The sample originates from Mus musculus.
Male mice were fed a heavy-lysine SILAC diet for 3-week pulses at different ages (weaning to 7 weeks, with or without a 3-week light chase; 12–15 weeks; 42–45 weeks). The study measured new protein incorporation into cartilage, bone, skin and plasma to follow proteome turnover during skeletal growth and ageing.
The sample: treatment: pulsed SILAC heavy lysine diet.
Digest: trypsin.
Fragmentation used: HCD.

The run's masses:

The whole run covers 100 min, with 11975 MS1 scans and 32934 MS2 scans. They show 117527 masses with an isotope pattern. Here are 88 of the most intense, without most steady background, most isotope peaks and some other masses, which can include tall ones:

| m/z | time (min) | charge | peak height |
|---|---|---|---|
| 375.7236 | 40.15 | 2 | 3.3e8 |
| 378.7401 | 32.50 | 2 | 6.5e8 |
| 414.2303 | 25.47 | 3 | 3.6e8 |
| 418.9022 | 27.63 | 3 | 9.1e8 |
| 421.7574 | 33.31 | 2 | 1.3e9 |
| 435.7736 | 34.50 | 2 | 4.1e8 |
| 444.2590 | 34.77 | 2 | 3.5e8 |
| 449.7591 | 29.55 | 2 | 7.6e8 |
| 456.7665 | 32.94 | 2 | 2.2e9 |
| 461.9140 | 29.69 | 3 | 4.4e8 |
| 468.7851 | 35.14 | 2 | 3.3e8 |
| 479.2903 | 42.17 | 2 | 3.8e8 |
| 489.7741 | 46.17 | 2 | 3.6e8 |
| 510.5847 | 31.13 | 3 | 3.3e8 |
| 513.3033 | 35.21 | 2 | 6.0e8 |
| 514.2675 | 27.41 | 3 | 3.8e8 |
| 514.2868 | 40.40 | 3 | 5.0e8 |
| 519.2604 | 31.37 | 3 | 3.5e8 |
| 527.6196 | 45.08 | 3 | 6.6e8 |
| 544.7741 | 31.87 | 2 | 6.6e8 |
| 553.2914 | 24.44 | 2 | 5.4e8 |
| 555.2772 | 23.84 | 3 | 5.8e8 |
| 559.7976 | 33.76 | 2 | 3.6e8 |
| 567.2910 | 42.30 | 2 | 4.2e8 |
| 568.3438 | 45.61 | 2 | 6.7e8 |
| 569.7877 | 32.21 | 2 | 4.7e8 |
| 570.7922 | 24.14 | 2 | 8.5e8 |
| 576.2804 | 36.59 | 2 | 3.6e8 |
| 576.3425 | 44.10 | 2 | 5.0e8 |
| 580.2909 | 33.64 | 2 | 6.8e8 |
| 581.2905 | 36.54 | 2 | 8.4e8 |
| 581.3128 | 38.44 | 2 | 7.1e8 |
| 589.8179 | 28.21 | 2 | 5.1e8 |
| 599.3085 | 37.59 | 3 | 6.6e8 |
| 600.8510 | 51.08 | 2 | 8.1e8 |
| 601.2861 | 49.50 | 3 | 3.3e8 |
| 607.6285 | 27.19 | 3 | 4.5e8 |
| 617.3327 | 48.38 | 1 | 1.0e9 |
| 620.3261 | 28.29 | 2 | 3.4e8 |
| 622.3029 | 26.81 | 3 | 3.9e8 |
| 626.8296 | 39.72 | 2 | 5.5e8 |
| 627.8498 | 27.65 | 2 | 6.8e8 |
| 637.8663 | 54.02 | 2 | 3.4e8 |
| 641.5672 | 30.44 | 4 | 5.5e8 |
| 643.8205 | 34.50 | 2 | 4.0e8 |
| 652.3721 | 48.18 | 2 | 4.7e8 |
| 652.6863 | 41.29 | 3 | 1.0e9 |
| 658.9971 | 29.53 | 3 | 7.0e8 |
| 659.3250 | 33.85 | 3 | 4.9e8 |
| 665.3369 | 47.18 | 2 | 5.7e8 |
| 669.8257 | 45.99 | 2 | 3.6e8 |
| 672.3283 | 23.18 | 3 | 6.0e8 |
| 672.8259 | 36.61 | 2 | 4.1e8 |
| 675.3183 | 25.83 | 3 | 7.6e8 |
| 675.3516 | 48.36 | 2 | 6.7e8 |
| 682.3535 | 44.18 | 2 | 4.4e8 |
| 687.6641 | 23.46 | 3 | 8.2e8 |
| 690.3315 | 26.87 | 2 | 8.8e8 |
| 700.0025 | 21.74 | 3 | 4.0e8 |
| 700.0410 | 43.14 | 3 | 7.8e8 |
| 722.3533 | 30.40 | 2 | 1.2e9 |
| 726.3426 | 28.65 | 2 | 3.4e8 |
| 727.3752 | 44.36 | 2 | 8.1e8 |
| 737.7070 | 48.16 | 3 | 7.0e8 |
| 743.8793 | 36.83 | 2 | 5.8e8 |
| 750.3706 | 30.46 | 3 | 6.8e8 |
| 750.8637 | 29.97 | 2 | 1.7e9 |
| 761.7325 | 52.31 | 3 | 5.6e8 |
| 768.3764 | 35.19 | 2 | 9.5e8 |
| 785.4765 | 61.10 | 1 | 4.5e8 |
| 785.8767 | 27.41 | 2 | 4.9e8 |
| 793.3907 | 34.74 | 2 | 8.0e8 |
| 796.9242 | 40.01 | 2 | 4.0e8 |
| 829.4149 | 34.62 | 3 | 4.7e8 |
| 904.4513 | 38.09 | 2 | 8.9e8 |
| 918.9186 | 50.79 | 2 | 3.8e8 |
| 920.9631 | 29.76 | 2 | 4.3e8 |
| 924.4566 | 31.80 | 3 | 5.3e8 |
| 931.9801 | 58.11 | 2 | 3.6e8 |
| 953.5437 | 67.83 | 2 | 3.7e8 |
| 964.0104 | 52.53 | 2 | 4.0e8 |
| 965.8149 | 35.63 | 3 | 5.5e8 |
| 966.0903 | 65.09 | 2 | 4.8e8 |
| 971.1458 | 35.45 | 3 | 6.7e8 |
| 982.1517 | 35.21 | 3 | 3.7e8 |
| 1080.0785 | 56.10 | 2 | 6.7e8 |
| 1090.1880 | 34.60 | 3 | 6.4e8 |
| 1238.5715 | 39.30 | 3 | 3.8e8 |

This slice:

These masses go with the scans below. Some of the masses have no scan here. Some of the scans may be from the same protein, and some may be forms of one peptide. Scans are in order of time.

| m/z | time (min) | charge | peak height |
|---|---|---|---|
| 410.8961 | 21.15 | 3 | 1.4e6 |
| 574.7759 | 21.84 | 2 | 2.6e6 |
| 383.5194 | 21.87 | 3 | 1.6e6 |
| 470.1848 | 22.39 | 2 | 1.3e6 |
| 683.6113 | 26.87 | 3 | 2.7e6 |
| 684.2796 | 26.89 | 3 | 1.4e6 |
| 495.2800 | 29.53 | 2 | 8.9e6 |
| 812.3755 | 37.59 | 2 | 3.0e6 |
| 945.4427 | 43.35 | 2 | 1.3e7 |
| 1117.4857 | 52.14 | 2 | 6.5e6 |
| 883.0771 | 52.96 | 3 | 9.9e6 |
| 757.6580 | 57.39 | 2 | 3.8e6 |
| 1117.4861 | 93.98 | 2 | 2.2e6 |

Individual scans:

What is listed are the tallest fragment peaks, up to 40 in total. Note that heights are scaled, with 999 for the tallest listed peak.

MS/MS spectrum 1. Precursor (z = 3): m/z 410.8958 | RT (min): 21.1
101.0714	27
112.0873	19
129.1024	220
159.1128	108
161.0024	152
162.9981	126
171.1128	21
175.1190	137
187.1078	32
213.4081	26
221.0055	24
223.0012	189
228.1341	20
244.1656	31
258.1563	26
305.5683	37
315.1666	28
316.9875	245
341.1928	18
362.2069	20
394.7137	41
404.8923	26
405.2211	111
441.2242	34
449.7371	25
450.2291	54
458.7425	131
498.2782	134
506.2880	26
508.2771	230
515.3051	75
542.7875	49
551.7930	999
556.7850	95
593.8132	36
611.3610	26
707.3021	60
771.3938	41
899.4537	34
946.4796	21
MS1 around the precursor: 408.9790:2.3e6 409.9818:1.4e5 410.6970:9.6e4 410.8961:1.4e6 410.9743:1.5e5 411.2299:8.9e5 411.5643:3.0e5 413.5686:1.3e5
Assignment: KSVQC(cam)LPSRR 99%
Explained peaks: 551.7930 is y(9)^2; 508.2771 is y(8)^2; 175.1190 is y(1); 498.2782 is y(4)-17; 458.7425 is y(7)^2; 405.2211 is precursor-17^3; 159.1128 is int SV-28; 515.3051 is y(4); 450.2291 is y(7)-17^2; 542.7875 is y(9)-18^2; 771.3938 is y(6)-17; 394.7137 is y(6)^2; 899.4537 is y(7)-17; 187.1078 is int SV; 315.1666 is int SVQ; 101.0714 is imm Q; 404.8923 is precursor-18^3; 258.1563 is y(4)^2; 611.3610 is y(5)-17; 449.7371 is y(7)-18^2; 228.1341 is int VQ; 112.0873 is imm R-17; 341.1928 is int PSR

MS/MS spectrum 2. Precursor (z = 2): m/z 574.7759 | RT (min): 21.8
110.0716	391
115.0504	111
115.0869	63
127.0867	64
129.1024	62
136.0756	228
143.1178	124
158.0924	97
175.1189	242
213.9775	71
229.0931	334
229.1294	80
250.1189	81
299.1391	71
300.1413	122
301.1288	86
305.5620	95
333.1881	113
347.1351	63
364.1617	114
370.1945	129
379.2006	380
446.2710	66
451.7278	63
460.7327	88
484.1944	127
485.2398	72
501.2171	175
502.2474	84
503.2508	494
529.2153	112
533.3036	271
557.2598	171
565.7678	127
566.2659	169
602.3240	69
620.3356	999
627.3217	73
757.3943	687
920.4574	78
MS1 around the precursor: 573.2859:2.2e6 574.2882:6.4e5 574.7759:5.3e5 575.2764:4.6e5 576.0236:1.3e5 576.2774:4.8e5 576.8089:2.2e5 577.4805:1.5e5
Assignment: GGNYHSSLGTR 99%
Explained peaks: 620.3356 is y(6); 757.3943 is y(7); 110.0716 is imm H; 379.2006 is y(7)^2; 229.0931 is b(3); 533.3036 is y(5); 175.1189 is y(1); 136.0756 is imm Y; 501.2171 is a(5); 566.2659 is precursor-17^2; 370.1945 is y(7)-18^2; 565.7678 is precursor-18^2; 333.1881 is y(3); 529.2153 is b(5); 115.0504 is b(2); 158.0924 is y(1)-17; 460.7327 is y(8)^2; 301.1288 is int YH; 920.4574 is y(8); 602.3240 is y(6)-18; 446.2710 is y(4); 451.7278 is y(8)-18^2

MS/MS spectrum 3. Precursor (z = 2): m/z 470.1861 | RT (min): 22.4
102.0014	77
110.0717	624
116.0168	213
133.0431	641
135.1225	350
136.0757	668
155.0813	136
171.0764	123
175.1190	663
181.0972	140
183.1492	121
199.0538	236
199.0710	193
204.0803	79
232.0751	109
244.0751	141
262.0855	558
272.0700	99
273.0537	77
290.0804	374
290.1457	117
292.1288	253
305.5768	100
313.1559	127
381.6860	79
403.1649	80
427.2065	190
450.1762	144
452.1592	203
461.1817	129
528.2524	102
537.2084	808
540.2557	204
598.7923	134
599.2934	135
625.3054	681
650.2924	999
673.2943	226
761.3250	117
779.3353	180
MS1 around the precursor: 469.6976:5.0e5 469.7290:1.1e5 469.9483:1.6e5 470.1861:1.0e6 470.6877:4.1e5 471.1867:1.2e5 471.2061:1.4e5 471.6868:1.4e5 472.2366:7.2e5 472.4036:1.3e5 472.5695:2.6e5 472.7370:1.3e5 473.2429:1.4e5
Assignment: C(cam)ELSC(cam)DR 99%
Explained peaks: 650.2924 is y(5); 537.2084 is y(4); 175.1190 is y(1); 133.0431 is a(1); 262.0855 is a(2); 290.0804 is b(2); 779.3353 is y(6); 450.1762 is y(3); 461.1817 is precursor-18^2; 761.3250 is y(6)-18; 290.1457 is y(2); 272.0700 is b(2)-18; 403.1649 is b(3)
Another precursor seems to contribute: YQC(cam)AC(cam)NPGYHPTHDR/4 at m/z 469.70, with 292.1288 is b(2); 427.2065 is y(3); 452.1592 is b(3); 528.2524 is y(4); 625.3054 is y(5)

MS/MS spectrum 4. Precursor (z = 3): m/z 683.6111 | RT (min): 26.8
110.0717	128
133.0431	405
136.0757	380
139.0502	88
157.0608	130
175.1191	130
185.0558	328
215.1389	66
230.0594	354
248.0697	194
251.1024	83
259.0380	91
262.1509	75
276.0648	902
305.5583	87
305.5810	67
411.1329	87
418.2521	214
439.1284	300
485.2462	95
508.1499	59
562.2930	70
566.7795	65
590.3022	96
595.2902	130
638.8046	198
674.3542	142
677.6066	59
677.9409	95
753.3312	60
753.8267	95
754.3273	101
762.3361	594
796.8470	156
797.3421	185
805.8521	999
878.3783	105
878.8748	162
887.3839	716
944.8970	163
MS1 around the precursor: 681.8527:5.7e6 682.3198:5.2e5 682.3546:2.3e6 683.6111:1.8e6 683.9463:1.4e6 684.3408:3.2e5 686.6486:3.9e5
Assignment: C(cam)DYSC(cam)SSGYHLEGDRSR 99%
Explained peaks: 805.8521 is y(14)^2; 276.0648 is b(2); 887.3839 is y(15)^2; 762.3361 is y(13)^2; 133.0431 is a(1); 136.0757 is imm Y; 439.1284 is b(3); 418.2521 is y(3); 638.8046 is y(11)^2; 248.0697 is a(2); 797.3421 is y(14)-17^2; 944.8970 is y(16)^2; 878.8748 is y(15)-17^2; 796.8470 is y(14)-18^2; 595.2902 is y(10)^2; 175.1191 is y(1); 110.0717 is imm H; 878.3783 is y(15)-18^2; 754.3273 is y(13)-17^2 isotope; 590.3022 is y(5); 485.2462 is y(8)^2; 677.9409 is precursor-17^3; 753.8267 is y(13)-17^2; 411.1329 is a(3); 251.1024 is int YS; 262.1509 is y(2); 566.7795 is y(9)^2; 753.3312 is y(13)-18^2; 677.6066 is precursor-18^3; 508.1499 is b(4)-18

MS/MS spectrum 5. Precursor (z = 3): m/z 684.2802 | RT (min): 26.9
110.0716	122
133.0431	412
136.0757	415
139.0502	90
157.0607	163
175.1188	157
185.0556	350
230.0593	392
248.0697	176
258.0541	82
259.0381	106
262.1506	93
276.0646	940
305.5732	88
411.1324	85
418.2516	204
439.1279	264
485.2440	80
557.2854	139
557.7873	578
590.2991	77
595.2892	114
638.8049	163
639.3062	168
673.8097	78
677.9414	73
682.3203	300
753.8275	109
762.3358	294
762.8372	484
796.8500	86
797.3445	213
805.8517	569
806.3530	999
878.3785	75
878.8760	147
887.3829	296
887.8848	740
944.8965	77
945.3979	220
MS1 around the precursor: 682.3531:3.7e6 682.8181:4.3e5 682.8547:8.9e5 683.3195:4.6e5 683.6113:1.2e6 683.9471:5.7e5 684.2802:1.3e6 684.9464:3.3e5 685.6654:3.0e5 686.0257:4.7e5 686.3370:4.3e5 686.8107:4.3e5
Assignment: C(cam)DYSC(cam)SSGYHLEGDRSR via the M+2 peak 99%
Explained peaks: 806.3530 is y(14)^2 isotope; 276.0646 is b(2); 887.8848 is y(15)^2 isotope; 805.8517 is y(14)^2; 762.8372 is y(13)^2 isotope; 136.0757 is imm Y; 133.0431 is a(1); 682.3203 is y(12)^2; 887.3829 is y(15)^2; 762.3358 is y(13)^2; 439.1279 is b(3); 945.3979 is y(16)^2 isotope; 797.3445 is y(14)-17^2; 418.2516 is y(3); 248.0697 is a(2); 639.3062 is y(11)^2 isotope; 638.8049 is y(11)^2; 175.1188 is y(1); 878.8760 is y(15)-17^2; 110.0716 is imm H; 595.2892 is y(10)^2; 753.8275 is y(13)-17^2; 262.1506 is y(2); 796.8500 is y(14)-18^2; 411.1324 is a(3); 258.0541 is b(2)-18; 485.2440 is y(8)^2; 673.8097 is y(12)-17^2; 590.2991 is y(5); 944.8965 is y(16)^2; 878.3785 is y(15)-18^2; 677.9414 is precursor-17^3

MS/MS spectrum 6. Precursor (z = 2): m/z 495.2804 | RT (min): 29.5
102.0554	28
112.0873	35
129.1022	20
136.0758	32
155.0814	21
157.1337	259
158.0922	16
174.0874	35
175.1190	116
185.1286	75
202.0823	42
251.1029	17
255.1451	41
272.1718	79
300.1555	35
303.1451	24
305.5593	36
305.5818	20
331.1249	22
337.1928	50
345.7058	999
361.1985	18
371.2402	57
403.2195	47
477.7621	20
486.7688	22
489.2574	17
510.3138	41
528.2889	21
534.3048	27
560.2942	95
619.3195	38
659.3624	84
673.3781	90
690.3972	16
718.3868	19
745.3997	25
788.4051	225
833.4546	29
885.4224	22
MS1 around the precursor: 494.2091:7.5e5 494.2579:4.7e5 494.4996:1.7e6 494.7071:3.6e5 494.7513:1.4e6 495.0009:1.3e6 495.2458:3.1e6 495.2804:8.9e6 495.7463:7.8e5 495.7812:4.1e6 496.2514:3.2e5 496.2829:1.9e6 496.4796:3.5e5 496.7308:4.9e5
Assignment: ALDYRVPR 98%
Explained peaks: 345.7058 is y(5)^2; 157.1337 is a(2); 788.4051 is y(6)-17; 175.1190 is y(1); 673.3781 is y(5)-17; 272.1718 is y(2); 185.1286 is b(2); 371.2402 is y(3); 337.1928 is y(5)-17^2; 403.2195 is y(6)^2; 255.1451 is y(2)-17; 510.3138 is y(4)-17; 619.3195 is b(5); 112.0873 is imm R-17; 300.1555 is b(3); 136.0758 is imm Y; 486.7688 is precursor-17^2; 718.3868 is b(6); 690.3972 is a(6); 158.0922 is y(1)-17

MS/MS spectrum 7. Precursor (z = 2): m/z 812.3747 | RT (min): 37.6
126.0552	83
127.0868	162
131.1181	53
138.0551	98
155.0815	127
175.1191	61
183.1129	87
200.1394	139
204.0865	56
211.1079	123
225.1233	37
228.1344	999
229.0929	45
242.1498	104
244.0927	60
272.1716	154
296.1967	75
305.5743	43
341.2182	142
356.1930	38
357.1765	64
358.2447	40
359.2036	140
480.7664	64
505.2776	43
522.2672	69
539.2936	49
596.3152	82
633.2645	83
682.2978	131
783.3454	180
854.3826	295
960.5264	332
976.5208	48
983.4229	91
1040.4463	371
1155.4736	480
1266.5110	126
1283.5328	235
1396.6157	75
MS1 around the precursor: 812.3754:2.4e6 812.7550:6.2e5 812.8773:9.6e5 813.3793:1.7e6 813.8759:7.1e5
Assignment: LNIQDGEATC(cam)YSPR 99%
Explained peaks: 228.1344 is b(2); 1155.4736 is y(10); 1040.4463 is y(9); 854.3826 is y(7); 1283.5328 is y(11); 783.3454 is y(6); 272.1716 is y(2); 341.2182 is b(3); 359.2036 is y(3); 200.1394 is a(2); 682.2978 is y(5); 1266.5110 is y(11)-17; 211.1079 is b(2)-17; 242.1498 is int IQ; 983.4229 is y(8); 633.2645 is y(11)-18^2; 1396.6157 is y(12); 522.2672 is y(4); 357.1765 is int IQD; 175.1191 is y(1); 244.0927 is int QD; 356.1930 is int NIQ

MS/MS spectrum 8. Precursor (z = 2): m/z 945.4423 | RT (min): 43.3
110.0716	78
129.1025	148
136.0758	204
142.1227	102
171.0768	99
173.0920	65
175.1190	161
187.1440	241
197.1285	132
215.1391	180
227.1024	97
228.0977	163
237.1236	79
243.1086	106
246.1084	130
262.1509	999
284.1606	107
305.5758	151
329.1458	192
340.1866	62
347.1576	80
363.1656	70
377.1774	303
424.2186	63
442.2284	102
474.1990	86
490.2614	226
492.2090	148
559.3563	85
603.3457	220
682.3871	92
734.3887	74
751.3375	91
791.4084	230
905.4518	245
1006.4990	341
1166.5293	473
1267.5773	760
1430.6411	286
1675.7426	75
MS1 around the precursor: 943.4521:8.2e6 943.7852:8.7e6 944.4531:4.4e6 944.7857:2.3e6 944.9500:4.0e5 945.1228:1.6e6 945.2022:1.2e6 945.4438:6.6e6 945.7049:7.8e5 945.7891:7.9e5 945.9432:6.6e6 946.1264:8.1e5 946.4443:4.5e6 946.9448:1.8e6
Assignment: ITSGTYTC(cam)TNGMLLDSR 99%
Explained peaks: 262.1509 is y(2); 1267.5773 is y(11); 1166.5293 is y(10); 1006.4990 is y(9); 377.1774 is y(3); 1430.6411 is y(12); 905.4518 is y(8); 187.1440 is a(2); 791.4084 is y(7); 490.2614 is y(4); 603.3457 is y(5); 136.0758 is imm Y; 215.1391 is b(2); 228.0977 is int TSG-18; 175.1190 is y(1); 197.1285 is b(2)-18; 246.1084 is int TSG; 284.1606 is b(3)-18; 442.2284 is b(5)-18; 347.1576 is int TSGT; 1675.7426 is y(15); 734.3887 is y(6)

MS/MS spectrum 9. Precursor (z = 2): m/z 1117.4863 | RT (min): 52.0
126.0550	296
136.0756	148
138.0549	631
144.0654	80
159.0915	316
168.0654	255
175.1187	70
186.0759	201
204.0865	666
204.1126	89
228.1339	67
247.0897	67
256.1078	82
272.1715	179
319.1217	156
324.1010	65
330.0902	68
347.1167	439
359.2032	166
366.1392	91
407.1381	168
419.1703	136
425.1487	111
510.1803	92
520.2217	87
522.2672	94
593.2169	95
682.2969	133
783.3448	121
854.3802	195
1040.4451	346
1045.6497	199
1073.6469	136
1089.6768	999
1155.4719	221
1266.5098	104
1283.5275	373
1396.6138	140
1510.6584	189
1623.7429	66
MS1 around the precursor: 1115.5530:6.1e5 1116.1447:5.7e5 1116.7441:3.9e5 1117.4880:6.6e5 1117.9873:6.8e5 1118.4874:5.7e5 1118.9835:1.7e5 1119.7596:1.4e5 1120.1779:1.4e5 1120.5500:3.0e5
Against scan 7, this peptide measures about 610.22 Da heavier. Shared peaks include that scan's y(4), y(5), y(6), y(7), y(9), y(10), y(11) and y(12).
Assignment: WC(cam)YTLNIQDGEATC(cam)YSPR 99%
Explained peaks: 347.1167 is b(2); 1283.5275 is y(11); 1040.4451 is y(9); 159.0915 is imm W; 1155.4719 is y(10); 854.3802 is y(7); 1510.6584 is y(13); 272.1715 is y(2); 407.1381 is int C(cam)YT-18; 359.2032 is y(3); 319.1217 is a(2); 136.0756 is imm Y; 1396.6138 is y(12); 682.2969 is y(5); 783.3448 is y(6); 425.1487 is int C(cam)YT; 1266.5098 is y(11)-17; 593.2169 is b(4)-18; 522.2672 is y(4); 510.1803 is b(3); 175.1187 is y(1); 228.1339 is int LN; 1623.7429 is y(14); 324.1010 is int C(cam)Y

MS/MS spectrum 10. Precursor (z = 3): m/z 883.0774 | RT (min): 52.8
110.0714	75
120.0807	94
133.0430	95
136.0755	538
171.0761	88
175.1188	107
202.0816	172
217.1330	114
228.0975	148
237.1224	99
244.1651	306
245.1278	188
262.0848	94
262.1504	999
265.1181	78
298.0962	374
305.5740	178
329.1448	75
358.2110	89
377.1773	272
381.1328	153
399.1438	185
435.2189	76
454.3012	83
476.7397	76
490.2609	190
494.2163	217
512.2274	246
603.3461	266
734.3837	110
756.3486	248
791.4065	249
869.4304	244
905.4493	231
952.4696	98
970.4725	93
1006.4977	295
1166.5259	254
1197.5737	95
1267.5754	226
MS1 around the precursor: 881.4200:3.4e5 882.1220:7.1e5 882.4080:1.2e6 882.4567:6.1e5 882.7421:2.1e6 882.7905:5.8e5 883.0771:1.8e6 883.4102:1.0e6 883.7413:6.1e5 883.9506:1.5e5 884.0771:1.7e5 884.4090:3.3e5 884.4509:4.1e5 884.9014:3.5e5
Assignment: C(cam)HTLPFITSGTYTC(cam)TNGMLLDSR via the M+2 peak 99%
Explained peaks: 262.1504 is y(2); 136.0755 is imm Y; 298.0962 is b(2); 1006.4977 is y(9); 377.1773 is y(3); 603.3461 is y(5); 1166.5259 is y(10); 791.4065 is y(7); 756.3486 is b(6); 512.2274 is b(4); 869.4304 is b(7); 905.4493 is y(8); 1267.5754 is y(11); 494.2163 is b(4)-18; 490.2609 is y(4); 245.1278 is int PF; 399.1438 is b(3); 381.1328 is b(3)-18; 217.1330 is int PF-28; 734.3837 is y(6); 175.1188 is y(1); 237.1224 is y(4)-17^2; 952.4696 is b(8)-18; 1197.5737 is b(11)-18; 133.0430 is a(1); 262.0848 is int TC(cam); 120.0807 is imm F; 970.4725 is b(8); 358.2110 is int LPF; 265.1181 is int TY; 476.7397 is b(8)-18^2; 435.2189 is b(7)^2; 110.0714 is imm H

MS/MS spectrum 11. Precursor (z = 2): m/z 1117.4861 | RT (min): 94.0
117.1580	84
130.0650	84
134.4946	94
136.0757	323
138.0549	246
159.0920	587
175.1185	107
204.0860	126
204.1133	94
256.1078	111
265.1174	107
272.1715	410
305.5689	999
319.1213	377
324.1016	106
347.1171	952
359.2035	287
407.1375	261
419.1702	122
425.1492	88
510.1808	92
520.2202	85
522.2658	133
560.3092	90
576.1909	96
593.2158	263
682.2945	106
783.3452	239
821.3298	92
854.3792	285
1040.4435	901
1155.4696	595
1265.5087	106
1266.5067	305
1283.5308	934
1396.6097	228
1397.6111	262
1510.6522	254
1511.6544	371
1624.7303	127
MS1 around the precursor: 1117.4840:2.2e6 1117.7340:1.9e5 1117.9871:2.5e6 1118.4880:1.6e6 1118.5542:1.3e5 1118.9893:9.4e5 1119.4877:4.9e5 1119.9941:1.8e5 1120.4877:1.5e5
The same precursor as scan 9, but 42 min later. Shared peaks include that scan's y(5), y(6), y(7), y(9), y(10), y(11), y(12) and y(13).
Assignment: WC(cam)YTLNIQDGEATC(cam)YSPR 99%
Explained peaks: 347.1171 is b(2); 1283.5308 is y(11); 1040.4435 is y(9); 1155.4696 is y(10); 159.0920 is imm W; 272.1715 is y(2); 319.1213 is a(2); 1511.6544 is y(13) isotope; 136.0757 is imm Y; 1266.5067 is y(11)-17; 359.2035 is y(3); 854.3792 is y(7); 593.2158 is b(4)-18; 1397.6111 is y(12) isotope; 407.1375 is int C(cam)YT-18; 1510.6522 is y(13); 783.3452 is y(6); 1396.6097 is y(12); 522.2658 is y(4); 265.1174 is int YT; 175.1185 is y(1); 324.1016 is int C(cam)Y; 1265.5087 is y(11)-18; 682.2945 is y(5); 510.1808 is b(3); 821.3298 is b(6)-17; 425.1492 is int C(cam)YT

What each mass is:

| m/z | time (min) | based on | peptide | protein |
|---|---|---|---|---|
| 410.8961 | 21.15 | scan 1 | KSVQC(cam)LPSRR | Srpx2 |
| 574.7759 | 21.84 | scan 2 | GGNYHSSLGTR | Srpx2 |
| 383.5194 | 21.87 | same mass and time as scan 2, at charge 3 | GGNYHSSLGTR | Srpx2 |
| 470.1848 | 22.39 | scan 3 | C(cam)ELSC(cam)DR | Srpx2 |
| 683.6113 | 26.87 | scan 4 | C(cam)DYSC(cam)SSGYHLEGDRSR | Srpx2 |
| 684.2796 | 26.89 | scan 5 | C(cam)DYSC(cam)SSGYHLEGDRSR via the M+2 peak | Srpx2 |
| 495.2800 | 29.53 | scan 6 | ALDYRVPR | Srpx2 |
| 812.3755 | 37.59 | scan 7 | LNIQDGEATC(cam)YSPR | Srpx2 |
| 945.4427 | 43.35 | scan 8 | ITSGTYTC(cam)TNGMLLDSR | Srpx2 |
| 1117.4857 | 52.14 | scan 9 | WC(cam)YTLNIQDGEATC(cam)YSPR | Srpx2 |
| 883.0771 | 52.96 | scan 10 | C(cam)HTLPFITSGTYTC(cam)TNGMLLDSR via the M+2 peak | Srpx2 |
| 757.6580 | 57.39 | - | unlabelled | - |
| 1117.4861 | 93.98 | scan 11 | WC(cam)YTLNIQDGEATC(cam)YSPR | Srpx2 |

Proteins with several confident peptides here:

- Scans 1, 2, 3, 4, 5, 6, 7, 8, 9, 10 and 11: 9 peptides of Sushi repeat-containing protein SRPX2 (Srpx2, Q8R054). These scans cover residues 53-96, 104-113 and 125-164 of its 468 residues.